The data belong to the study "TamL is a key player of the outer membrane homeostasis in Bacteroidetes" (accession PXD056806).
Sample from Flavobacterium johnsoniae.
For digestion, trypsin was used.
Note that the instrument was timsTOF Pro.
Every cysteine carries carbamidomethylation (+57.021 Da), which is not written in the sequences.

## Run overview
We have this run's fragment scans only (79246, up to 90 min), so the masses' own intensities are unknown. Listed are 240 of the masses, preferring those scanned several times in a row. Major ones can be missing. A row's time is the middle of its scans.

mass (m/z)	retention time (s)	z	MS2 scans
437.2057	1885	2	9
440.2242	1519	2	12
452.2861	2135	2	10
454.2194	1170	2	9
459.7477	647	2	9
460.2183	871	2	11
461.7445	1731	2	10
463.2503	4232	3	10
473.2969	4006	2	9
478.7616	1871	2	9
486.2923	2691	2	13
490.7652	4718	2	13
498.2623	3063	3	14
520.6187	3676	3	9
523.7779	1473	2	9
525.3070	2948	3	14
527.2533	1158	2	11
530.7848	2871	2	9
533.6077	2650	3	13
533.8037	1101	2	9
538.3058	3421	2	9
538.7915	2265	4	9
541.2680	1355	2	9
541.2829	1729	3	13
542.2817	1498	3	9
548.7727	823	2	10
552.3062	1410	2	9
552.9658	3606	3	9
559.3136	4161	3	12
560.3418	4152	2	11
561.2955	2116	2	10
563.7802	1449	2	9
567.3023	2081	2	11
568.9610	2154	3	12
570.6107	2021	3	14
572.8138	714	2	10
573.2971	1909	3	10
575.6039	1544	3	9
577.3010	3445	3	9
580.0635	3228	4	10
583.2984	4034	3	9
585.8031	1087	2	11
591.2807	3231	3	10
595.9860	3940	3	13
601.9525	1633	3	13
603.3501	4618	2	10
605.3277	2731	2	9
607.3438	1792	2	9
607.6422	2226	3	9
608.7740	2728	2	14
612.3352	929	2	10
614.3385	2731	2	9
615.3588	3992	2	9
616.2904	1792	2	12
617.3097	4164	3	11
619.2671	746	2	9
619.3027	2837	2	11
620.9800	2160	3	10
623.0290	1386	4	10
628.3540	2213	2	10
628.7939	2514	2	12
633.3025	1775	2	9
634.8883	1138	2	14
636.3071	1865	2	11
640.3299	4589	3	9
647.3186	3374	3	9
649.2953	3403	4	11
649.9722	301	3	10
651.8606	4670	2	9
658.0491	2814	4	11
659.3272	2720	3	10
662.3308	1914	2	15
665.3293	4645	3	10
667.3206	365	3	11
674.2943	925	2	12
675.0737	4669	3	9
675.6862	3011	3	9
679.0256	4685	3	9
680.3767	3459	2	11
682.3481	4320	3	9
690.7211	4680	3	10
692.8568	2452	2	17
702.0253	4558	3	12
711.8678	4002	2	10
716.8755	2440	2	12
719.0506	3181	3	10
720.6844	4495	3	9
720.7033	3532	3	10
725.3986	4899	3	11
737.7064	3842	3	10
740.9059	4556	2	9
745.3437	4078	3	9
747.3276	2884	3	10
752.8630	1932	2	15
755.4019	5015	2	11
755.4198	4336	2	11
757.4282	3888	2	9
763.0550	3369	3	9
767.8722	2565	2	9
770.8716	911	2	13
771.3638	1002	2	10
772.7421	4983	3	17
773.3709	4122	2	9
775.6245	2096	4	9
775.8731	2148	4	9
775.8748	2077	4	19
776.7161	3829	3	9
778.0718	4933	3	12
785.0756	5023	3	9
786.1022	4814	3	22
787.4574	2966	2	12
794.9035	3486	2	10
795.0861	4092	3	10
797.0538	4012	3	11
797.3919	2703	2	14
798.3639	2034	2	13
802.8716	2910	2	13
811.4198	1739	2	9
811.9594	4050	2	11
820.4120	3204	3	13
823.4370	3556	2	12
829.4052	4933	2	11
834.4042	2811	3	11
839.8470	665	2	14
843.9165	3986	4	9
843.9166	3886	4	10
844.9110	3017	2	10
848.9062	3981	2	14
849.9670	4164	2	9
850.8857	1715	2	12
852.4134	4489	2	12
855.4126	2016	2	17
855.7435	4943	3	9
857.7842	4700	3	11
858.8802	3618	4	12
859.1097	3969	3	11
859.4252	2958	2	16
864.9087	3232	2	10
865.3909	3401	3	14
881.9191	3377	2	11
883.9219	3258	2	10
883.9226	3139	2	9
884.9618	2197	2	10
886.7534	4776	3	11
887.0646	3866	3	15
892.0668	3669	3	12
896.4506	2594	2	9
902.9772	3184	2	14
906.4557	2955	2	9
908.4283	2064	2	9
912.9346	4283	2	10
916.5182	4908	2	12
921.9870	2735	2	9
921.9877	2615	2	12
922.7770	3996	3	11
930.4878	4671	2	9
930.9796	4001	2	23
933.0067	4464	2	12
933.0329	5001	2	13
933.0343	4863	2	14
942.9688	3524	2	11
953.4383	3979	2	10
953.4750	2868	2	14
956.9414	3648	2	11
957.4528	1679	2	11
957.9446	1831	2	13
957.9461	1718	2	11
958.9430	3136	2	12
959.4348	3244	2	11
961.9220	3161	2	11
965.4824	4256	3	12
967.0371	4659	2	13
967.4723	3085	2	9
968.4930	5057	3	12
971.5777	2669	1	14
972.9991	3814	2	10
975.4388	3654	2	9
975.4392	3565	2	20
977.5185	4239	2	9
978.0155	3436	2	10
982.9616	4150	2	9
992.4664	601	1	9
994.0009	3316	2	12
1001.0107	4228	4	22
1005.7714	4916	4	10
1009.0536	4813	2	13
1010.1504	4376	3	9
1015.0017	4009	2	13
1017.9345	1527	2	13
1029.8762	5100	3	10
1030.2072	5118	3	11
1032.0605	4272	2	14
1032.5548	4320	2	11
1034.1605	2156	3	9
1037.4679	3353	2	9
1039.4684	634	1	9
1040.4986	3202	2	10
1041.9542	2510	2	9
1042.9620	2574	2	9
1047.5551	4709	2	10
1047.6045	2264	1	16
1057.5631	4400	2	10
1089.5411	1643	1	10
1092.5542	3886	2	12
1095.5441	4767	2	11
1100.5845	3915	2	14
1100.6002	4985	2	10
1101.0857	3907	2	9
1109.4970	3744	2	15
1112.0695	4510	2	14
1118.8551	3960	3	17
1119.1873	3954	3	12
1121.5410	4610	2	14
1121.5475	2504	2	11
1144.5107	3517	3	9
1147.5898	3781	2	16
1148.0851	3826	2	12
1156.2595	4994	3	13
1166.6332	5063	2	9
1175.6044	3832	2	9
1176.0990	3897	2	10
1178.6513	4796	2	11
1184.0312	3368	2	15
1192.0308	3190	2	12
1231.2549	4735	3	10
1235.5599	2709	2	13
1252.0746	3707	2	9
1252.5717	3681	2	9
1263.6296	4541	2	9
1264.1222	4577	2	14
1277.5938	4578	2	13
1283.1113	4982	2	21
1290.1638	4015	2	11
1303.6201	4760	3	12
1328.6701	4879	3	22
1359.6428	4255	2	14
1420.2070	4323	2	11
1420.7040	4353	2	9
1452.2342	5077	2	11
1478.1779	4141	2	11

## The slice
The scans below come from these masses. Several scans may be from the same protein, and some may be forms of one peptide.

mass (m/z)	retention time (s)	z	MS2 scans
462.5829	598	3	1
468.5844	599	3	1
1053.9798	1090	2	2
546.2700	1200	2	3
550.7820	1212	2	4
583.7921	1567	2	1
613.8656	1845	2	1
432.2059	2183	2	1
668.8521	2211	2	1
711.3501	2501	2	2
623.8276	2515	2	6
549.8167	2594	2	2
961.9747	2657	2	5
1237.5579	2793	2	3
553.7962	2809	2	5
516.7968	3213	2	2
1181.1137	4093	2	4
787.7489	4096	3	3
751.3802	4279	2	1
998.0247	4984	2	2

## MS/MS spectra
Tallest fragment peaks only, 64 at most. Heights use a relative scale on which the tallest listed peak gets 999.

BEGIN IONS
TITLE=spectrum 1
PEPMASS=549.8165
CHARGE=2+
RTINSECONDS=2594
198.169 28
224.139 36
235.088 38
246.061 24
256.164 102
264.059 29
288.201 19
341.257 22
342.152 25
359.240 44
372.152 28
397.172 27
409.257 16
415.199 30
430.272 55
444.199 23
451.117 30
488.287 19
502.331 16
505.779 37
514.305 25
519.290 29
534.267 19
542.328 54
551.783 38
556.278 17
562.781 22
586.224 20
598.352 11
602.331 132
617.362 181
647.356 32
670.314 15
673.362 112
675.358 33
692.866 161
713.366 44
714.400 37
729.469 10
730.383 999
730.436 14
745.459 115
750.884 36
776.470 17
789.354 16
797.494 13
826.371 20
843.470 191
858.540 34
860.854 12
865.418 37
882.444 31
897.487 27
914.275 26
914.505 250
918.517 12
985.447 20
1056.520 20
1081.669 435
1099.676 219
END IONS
Peaks accounted for:
ion	m/z
y2	288.201
y3	359.240
y4	488.287
y5	602.331
y6	673.362
y7	730.383
y8	843.470
y9	914.505
y10(2+)	514.305
b3	256.164
y7-17	713.366
y9-17	897.487
y10-17(2+)	505.779
GANE internal	372.152
Ranked matches:
1. ALAIGANEAIR: 99%
From: Electron transfer flavoprotein subunit beta (Fjoh_1474, A5FJW1)

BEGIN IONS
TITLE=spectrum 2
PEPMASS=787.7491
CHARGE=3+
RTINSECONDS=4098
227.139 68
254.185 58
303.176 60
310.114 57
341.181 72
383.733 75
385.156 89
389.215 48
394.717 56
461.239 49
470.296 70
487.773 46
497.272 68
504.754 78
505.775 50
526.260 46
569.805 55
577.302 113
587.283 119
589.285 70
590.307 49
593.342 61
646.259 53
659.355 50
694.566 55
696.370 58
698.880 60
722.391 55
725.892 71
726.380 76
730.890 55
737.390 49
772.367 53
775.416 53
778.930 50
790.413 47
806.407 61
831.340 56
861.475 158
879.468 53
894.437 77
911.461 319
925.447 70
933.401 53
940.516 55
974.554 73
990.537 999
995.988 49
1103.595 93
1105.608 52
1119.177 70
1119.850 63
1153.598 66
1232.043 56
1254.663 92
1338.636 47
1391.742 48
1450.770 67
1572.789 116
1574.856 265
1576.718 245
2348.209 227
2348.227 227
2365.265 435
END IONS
Peaks accounted for:
ion	m/z
y5	593.342
y10	990.537
y11	1153.598
y11(2+)	577.302
y12	1254.663
y14	1450.770
y14(2+)	725.892
y15(2+)	775.416
b6	587.283
b10	911.461
y8-18(2+)	394.717
y18-17(2+)	879.468
b10-17	894.437
PVTY internal	461.239
Ranked matches:
1. SAVQNSPGAVPVTYPSGGVAVTFR: 90%
From: TonB-dependent siderophore receptor (Fjoh_2284, A5FHL1)

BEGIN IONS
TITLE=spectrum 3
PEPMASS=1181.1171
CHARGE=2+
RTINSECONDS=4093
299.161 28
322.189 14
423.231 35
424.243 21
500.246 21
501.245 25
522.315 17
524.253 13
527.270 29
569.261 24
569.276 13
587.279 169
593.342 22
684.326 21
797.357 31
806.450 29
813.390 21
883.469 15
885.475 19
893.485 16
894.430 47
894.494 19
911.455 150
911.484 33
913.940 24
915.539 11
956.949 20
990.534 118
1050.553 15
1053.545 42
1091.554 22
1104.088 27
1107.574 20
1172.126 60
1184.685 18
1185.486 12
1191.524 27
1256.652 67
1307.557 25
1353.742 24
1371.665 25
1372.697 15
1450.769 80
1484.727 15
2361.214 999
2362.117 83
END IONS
The same neutral mass as scan 2, in a different charge state and at about the same time. The peaks in common include scan 2's b6, b10, y5, y10 and y14.
Peaks accounted for:
ion	m/z
y2	322.189
y3	423.231
y5	593.342
y8	806.450
y9	893.485
y10	990.534
y14	1450.769
b5	500.246
b6	587.279
b7	684.326
b10	911.455
b12	1107.574
b14	1371.665
b6-18	569.261
b10-17	894.430
prec-18(2+)	1172.126
prec	2361.214
Ranked matches:
1. SAVQNSPGAVPVTYPSGGVAVTFR: 99%
From: TonB-dependent siderophore receptor (Fjoh_2284, A5FHL1)

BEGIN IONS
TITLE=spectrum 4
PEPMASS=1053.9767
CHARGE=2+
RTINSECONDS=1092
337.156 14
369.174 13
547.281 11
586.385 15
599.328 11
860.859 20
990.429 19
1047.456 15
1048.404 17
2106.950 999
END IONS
Peaks accounted for:
ion	m/z
y5	547.281
b5	599.328
prec	2106.950
Ranked matches:
1. KYVAHDETNDCNIGDTVR: 60%
From: Small ribosomal subunit protein uS17 (rpsQ, A0A1M5L8M4), if the peptide is right

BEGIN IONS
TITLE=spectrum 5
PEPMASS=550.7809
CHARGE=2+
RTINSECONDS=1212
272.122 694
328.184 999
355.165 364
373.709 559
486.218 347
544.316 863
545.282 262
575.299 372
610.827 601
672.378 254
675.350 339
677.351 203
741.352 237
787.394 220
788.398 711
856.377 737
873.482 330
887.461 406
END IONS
Peaks accounted for:
ion	m/z
y5	544.316
y7	672.378
y8	787.394
b5	486.218
b8	741.352
y7-17(2+)	328.184
Ranked matches:
1. DVVDGAPSNVK: 99%
From: Large ribosomal subunit protein bL12 (rplL, A5FIJ2)

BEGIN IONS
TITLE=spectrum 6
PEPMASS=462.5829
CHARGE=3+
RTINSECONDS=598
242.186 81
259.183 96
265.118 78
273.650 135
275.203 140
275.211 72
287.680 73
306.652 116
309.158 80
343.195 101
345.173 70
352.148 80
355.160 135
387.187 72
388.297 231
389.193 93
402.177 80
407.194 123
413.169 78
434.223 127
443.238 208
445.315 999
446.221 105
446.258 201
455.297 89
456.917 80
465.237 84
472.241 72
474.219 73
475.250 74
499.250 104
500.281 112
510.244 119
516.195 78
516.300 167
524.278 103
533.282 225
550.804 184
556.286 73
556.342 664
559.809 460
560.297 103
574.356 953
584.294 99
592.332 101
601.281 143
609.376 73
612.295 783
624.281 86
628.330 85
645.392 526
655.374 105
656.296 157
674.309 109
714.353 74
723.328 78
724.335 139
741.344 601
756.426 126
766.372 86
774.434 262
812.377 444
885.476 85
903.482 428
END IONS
Peaks accounted for:
ion	m/z
y2	275.211
y3	388.297
y4	445.315
y5	574.356
y5(2+)	287.680
y6	645.392
y7	774.434
y8	903.482
y9(2+)	516.300
y10(2+)	559.809
b4	355.160
b6	612.295
b6(2+)	306.652
b7	741.344
b8	812.377
y5-18	556.342
y7-18	756.426
y8-18	885.476
y8-18(2+)	443.238
y10-18(2+)	550.804
b5-18	465.237
b7-18	723.328
LK internal	242.186
KEE internal	387.187
SKEE internal	474.219
Ranked matches:
1. [Glu->pyro-Glu]-EGVSKEEAEGLKK: 75%
From: Large ribosomal subunit protein bL12 (rplL, A5FIJ2), if the peptide is right

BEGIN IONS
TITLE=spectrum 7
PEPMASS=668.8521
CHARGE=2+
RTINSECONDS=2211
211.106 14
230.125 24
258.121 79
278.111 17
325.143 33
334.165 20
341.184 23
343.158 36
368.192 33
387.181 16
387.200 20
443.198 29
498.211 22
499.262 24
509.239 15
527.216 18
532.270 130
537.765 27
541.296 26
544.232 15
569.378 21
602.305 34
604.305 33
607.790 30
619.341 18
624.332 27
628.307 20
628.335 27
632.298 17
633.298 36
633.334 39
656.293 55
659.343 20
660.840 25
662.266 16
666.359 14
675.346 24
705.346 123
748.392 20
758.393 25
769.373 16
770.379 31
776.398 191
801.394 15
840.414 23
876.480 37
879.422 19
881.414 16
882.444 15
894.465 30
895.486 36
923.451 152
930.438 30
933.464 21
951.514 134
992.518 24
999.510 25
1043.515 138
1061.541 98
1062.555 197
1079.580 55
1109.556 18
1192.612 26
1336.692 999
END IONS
Peaks accounted for:
ion	m/z
y8	951.514
y9	1079.580
y10(2+)	633.334
b2	258.121
b4	443.198
b7	801.394
b8	930.438
b9	1043.515
y7-18	876.480
y9-17	1062.555
y10-18(2+)	624.332
b5-17	527.216
a2	230.125
prec	1336.692
Ranked matches:
1. AWQGTKEEIFK: 99%
From: Phospholipid/cholesterol/gamma-HCH transport system ATP-binding protein (SAMN05444388_103436, A0A1M5LER4)

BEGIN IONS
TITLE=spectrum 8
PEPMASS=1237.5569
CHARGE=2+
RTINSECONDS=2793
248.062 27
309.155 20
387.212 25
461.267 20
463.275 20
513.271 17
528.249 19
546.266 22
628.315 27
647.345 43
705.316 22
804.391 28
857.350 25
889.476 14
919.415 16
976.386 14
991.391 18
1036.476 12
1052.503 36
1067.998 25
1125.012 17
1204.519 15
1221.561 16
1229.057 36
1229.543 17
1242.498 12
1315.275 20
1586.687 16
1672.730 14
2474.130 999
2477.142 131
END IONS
Peaks accounted for:
ion	m/z
y4	461.267
y6	647.345
y9	1052.503
b5	513.271
b7	804.391
b8	919.415
b11	1204.519
prec-17(2+)	1229.057
prec	2474.130
Ranked matches:
1. IDNAVQYDNNGFAYQNGEQVSK: 90%
From: TonB-dependent siderophore receptor (Fjoh_2284, A5FHL1)

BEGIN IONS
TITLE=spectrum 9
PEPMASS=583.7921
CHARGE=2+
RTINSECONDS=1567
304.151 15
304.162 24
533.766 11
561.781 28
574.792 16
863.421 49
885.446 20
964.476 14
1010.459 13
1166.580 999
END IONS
Peaks accounted for: -
Ranked matches: none found

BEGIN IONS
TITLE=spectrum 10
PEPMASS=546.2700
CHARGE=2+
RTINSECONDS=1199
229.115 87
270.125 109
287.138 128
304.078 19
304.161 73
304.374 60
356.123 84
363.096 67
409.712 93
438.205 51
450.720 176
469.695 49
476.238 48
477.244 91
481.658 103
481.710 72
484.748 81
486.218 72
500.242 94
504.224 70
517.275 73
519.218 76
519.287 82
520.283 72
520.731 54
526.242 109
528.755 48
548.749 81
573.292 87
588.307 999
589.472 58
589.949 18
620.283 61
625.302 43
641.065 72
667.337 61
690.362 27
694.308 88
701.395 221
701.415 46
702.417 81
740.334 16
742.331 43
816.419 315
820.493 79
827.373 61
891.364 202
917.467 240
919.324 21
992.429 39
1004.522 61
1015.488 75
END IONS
Peaks accounted for:
ion	m/z
y2	304.161
y4	517.275
y5	588.307
y6	701.395
y7	816.419
y8	917.467
b5	504.224
y2-17	287.138
y4-17	500.242
y8-17(2+)	450.720
b5-18	486.218
Ranked matches:
1. SSTDLANVER: 99%
From: TonB-dependent siderophore receptor (Fjoh_2284, A5FHL1)

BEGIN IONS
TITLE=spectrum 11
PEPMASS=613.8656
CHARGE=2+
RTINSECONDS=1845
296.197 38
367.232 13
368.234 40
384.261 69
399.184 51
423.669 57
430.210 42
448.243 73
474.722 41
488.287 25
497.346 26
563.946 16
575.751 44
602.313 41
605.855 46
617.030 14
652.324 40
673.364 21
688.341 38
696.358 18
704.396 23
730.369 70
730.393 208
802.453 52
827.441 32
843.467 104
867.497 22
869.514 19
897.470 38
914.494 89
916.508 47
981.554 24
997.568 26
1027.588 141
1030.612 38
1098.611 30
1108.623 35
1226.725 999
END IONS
Compared with scan 1, this peptide measures about 128.10 Da heavier. Recurring here: that scan's y4, y6, y7, y8 and y9. Moved by the same mass: that scan's b3 to 384.261 (b4 here).
Peaks accounted for:
ion	m/z
y4	488.287
y6	673.364
y7	730.393
y8	843.467
y9	914.494
y10	1027.588
y11	1098.611
b4	384.261
b5	497.346
y9-17	897.470
b3-17	296.197
b4-17	367.232
prec	1226.725
Ranked matches:
1. KALAIGANEAIR: 99%
From: Electron transfer flavoprotein subunit beta (Fjoh_1474, A5FJW1)

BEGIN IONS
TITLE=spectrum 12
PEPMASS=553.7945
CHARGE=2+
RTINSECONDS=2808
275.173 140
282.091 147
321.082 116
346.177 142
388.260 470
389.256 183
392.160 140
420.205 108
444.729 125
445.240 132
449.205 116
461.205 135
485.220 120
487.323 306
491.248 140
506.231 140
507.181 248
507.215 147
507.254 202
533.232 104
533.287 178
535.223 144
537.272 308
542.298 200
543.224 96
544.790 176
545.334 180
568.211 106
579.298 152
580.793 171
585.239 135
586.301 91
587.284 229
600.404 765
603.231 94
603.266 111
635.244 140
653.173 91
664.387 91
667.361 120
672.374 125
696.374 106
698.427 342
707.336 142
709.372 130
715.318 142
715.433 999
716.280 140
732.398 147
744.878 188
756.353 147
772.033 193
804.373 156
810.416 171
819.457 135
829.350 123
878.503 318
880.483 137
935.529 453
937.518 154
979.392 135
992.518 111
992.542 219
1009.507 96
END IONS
Peaks accounted for:
ion	m/z
y3	275.173
y4	388.260
y5	487.323
y6	600.404
y7	715.433
y8	878.503
y9	935.529
y10	992.542
b4	392.160
b5	507.181
b6-17	603.231
prec-18(2+)	544.790
GYDL internal	449.205
YDLV internal	491.248
Ranked matches:
1. NGGYDLVIAGK: 99%
From: Electron transfer flavoprotein subunit beta (Fjoh_1474, A5FJW1)

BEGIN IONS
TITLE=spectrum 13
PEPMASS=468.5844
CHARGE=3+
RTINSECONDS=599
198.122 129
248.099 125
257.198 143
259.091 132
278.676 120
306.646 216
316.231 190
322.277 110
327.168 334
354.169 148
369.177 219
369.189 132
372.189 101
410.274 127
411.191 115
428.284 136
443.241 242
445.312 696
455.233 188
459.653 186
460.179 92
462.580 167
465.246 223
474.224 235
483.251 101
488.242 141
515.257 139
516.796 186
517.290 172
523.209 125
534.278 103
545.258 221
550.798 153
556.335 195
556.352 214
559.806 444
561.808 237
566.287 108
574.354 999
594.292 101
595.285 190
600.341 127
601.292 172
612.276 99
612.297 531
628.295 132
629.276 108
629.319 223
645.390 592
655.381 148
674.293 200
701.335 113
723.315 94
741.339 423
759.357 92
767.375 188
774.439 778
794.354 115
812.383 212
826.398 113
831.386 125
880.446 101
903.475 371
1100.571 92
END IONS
Peaks accounted for:
ion	m/z
y4	445.312
y5	574.354
y6	645.390
y7	774.439
y8	903.475
y10(2+)	559.806
b7	759.357
b12(2+)	629.319
y2-18	257.198
y4-17	428.284
y5-18(2+)	278.676
y8-18(2+)	443.241
y10-18(2+)	550.798
y11-18(2+)	600.341
b5-18	483.251
b6-18	612.297
b7-18	741.339
b8-18	812.383
prec-18(3+)	462.580
EE internal	259.091
Ranked matches:
1. EGVSKEEAEGLKK: 99%
From: Large ribosomal subunit protein bL12 (rplL, A5FIJ2)

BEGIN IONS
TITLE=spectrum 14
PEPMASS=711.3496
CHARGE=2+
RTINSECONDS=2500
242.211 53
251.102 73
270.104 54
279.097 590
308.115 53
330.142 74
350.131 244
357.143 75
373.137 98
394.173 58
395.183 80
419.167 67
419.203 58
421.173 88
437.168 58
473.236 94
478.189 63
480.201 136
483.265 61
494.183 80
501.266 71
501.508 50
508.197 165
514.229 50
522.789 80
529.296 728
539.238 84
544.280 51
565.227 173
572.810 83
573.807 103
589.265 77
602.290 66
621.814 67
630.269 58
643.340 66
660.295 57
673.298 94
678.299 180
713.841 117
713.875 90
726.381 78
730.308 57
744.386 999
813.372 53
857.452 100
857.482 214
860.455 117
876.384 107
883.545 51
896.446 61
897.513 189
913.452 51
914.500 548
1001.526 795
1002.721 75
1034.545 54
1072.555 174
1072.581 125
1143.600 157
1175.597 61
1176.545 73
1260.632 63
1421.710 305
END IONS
Peaks accounted for:
ion	m/z
y5	529.296
y6	643.340
y7	744.386
y8	857.482
y9	914.500
y10	1001.526
y10(2+)	501.266
y11	1072.555
y12	1143.600
b2	279.097
b3	350.131
b4	421.173
b5	508.197
b6	565.227
b7	678.299
y7-18	726.381
b7-18	660.295
b9-17	876.384
a2	251.102
Ranked matches:
1. YDAASGITNPGDLK: 99%
From: TonB-dependent siderophore receptor (Fjoh_2284, A5FHL1)

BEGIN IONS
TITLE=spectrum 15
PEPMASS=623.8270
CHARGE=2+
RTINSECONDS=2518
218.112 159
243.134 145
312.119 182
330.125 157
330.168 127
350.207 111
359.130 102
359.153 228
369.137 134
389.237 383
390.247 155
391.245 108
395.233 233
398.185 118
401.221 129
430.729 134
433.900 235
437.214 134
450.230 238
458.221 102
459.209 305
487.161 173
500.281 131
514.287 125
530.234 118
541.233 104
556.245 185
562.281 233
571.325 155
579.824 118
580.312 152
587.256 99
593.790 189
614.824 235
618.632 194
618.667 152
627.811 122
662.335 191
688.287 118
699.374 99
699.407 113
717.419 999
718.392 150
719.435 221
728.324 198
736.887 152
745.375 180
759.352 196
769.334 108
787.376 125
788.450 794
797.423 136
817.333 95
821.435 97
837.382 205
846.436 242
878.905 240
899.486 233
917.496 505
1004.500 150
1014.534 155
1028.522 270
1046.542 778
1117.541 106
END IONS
Peaks accounted for:
ion	m/z
y3	389.237
y7	717.419
y8	788.450
y9	917.496
y10	1046.542
y11(2+)	580.312
b3	330.168
b4	459.209
b6	587.256
b8	759.352
y7-18	699.407
y7-18(2+)	350.207
y9-18	899.486
y10-18	1028.522
prec-18(2+)	614.824
LE internal	243.134
Ranked matches:
1. SLEEAGATVELK: 99%
From: Large ribosomal subunit protein bL12 (rplL, A5FIJ2)

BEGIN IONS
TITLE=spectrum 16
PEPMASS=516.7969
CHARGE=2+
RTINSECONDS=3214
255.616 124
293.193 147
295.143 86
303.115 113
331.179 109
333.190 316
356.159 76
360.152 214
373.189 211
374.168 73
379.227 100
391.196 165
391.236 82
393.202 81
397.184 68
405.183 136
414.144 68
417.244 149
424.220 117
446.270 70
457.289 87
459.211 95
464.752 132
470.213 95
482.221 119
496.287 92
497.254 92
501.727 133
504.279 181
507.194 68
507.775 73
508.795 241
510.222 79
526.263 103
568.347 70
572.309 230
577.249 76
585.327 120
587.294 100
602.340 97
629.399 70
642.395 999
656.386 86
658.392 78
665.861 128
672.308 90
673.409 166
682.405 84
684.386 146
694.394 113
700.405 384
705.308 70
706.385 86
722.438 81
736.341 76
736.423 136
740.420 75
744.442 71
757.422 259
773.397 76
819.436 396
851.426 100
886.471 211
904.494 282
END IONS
Peaks accounted for:
ion	m/z
y2	333.190
y3	446.270
y5	642.395
y6	757.422
y7	904.494
b3	391.196
b6	700.405
b7	886.471
b3-18	373.189
b3-17	374.168
FDP internal	360.152
PVLW internal	496.287
Ranked matches:
1. KFDPVLWK: 99%
From: Membrane protein involved in the export of O-antigen and teichoic acid (SAMN05444388_101884, A0A1M5HJM4)

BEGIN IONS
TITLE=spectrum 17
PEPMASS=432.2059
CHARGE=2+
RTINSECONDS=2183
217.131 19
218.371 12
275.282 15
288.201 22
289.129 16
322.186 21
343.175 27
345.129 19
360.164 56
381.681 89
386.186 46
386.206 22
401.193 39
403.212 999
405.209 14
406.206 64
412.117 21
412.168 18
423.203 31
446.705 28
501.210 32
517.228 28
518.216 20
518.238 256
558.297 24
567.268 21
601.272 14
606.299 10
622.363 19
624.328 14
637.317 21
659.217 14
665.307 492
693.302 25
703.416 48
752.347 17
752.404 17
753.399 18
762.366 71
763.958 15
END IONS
Peaks accounted for:
ion	m/z
y3	403.212
y4	518.238
y5	665.307
y6	762.366
y6(2+)	381.681
y2-17	289.129
y3-17	386.186
y4-17	501.210
prec-18(2+)	423.203
Ranked matches:
1. TPFDPMR: 99%
From: TonB-dependent siderophore receptor (Fjoh_2284, A5FHL1)

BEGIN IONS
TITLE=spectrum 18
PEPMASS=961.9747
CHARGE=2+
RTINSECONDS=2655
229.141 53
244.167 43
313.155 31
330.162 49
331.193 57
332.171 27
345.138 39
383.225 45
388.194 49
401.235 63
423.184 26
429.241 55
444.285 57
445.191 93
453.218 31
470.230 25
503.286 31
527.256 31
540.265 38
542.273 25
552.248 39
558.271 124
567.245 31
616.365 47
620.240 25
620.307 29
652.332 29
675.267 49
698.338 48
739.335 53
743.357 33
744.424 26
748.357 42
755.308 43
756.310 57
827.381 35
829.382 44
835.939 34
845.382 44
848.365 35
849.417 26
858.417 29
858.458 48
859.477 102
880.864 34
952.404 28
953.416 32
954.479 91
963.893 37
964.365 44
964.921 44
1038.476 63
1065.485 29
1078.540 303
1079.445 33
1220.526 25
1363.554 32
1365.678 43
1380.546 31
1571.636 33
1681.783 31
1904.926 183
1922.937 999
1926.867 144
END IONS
Peaks accounted for:
ion	m/z
y2	244.167
y3	331.193
y4	444.285
y6	616.365
y7	744.424
y8	858.458
y10	1078.540
y13	1365.678
b3	330.162
b4	429.241
b5	558.271
b8	845.382
b10	1065.485
y14-17(2+)	739.335
b5-18	540.265
b7-18	698.338
b8-18	827.381
prec	1922.937
GTEG internal	345.138
DTVE internal	445.191
Ranked matches:
1. LDTVEGTEGYNQTALSPK: 99%
From: TonB-dependent siderophore receptor (Fjoh_2284, A5FHL1)

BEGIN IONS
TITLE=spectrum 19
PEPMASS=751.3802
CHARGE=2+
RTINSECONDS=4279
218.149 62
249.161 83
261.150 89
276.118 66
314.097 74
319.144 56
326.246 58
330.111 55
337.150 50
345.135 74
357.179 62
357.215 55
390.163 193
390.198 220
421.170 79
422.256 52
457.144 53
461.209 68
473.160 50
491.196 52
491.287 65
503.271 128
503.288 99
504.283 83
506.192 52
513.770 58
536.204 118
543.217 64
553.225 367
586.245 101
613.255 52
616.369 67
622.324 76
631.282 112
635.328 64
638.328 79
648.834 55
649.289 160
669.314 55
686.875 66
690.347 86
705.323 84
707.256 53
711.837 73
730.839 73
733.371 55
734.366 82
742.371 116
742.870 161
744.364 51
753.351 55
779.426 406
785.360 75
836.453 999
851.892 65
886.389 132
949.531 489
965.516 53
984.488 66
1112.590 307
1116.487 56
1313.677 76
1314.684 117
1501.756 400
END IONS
Peaks accounted for:
ion	m/z
y3	390.198
y4	503.288
y5	616.369
y6	779.426
y7	836.453
y8	949.531
y9	1112.590
y11	1313.677
b3	276.118
b4	390.163
b5	553.225
b8	886.389
y11-17(2+)	648.834
b5-17	536.204
b6-17	649.289
b7-18	705.323
prec-18(2+)	742.371
prec-17(2+)	742.870
prec	1501.756
LEN internal	357.179
y11 iso1	1314.684
Ranked matches:
1. STSNYLGYILENK: 99%
From: DNA 3'-5' helicase (SAMN05444388_11650, A0A1M5V8W7)

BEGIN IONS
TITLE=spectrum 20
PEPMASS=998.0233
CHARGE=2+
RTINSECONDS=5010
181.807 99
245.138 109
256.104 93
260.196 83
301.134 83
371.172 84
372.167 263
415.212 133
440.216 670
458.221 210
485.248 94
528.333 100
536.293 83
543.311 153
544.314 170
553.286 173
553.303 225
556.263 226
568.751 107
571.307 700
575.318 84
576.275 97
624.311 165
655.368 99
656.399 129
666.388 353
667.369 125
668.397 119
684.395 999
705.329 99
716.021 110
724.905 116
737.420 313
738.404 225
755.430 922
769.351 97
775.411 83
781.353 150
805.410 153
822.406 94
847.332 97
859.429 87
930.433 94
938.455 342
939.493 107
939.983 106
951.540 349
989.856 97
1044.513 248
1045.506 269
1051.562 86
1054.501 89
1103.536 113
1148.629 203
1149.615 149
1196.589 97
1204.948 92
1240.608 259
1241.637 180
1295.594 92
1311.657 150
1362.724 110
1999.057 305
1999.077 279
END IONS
Peaks accounted for:
ion	m/z
y9	1044.513
y11	1240.608
y12	1311.657
b4	458.221
b5	571.307
b6	684.395
b7	755.430
b9	951.540
y8-17	930.433
b4-18	440.216
b5-18	553.303
b6-18	666.388
b6-17	667.369
b7-18	737.420
b7-17	738.404
a5	543.311
a6	656.399
WNA internal	372.167
IWNA internal	485.248
PDETI internal	556.263
Ranked matches:
1. ENITIIAPVPDETIWNAV: 90%
From: Ribosomal large subunit pseudouridine synthase D (SAMN05444388_102243, A0A1M5IU66)

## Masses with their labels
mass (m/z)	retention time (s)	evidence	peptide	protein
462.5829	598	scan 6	[Glu->pyro-Glu]-EGVSKEEAEGLKK (uncertain)	rplL, if the peptide is right
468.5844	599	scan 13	EGVSKEEAEGLKK	rplL
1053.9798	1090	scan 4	KYVAHDETNDCNIGDTVR (uncertain)	rpsQ, if the peptide is right
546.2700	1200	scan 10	SSTDLANVER	TonB-dependent siderophore receptor (A5FHL1)
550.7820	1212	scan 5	DVVDGAPSNVK	rplL
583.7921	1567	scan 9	unassigned	-
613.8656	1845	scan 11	KALAIGANEAIR	Electron transfer flavoprotein subunit beta (A5FJW1)
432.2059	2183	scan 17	TPFDPMR	TonB-dependent siderophore receptor (A5FHL1)
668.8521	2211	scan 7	AWQGTKEEIFK	Phospholipid/cholesterol/gamma-HCH transport system ATP-binding protein (A0A1M5LER4)
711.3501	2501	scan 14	YDAASGITNPGDLK	TonB-dependent siderophore receptor (A5FHL1)
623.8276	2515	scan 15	SLEEAGATVELK	rplL
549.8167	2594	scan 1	ALAIGANEAIR	Electron transfer flavoprotein subunit beta (A5FJW1)
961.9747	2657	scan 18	LDTVEGTEGYNQTALSPK	TonB-dependent siderophore receptor (A5FHL1)
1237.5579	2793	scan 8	IDNAVQYDNNGFAYQNGEQVSK	TonB-dependent siderophore receptor (A5FHL1)
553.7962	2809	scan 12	NGGYDLVIAGK	Electron transfer flavoprotein subunit beta (A5FJW1)
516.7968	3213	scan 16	KFDPVLWK	Membrane protein involved in the export of O-antigen and teichoic acid (A0A1M5HJM4)
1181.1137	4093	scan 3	SAVQNSPGAVPVTYPSGGVAVTFR	TonB-dependent siderophore receptor (A5FHL1)
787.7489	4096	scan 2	SAVQNSPGAVPVTYPSGGVAVTFR	TonB-dependent siderophore receptor (A5FHL1)
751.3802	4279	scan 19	STSNYLGYILENK	DNA 3'-5' helicase (A0A1M5V8W7)
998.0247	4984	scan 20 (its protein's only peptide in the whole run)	ENITIIAPVPDETIWNAV	Ribosomal large subunit pseudouridine synthase D (A0A1M5IU66) (rests on one peptide)

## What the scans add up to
- Scans 1, 11 and 12: 3 peptides of Electron transfer flavoprotein subunit beta (Fjoh_1474, A5FJW1). These scans cover residues 73-84 and 105-115 of its 248 residues.
- Scans 2, 3, 8, 10, 14, 17 and 18: 6 peptides of TonB-dependent siderophore receptor (Fjoh_2284, A5FHL1). These scans cover residues 164-187, 206-215, 337-350, 474-480, 528-545 and 615-636 of its 767 residues.
- Scans 5, 13 and 15: 3 peptides of Large ribosomal subunit protein bL12 (rplL, A5FIJ2). These scans cover residues 88-123 of its 123 residues. Scan 6 may belong here too.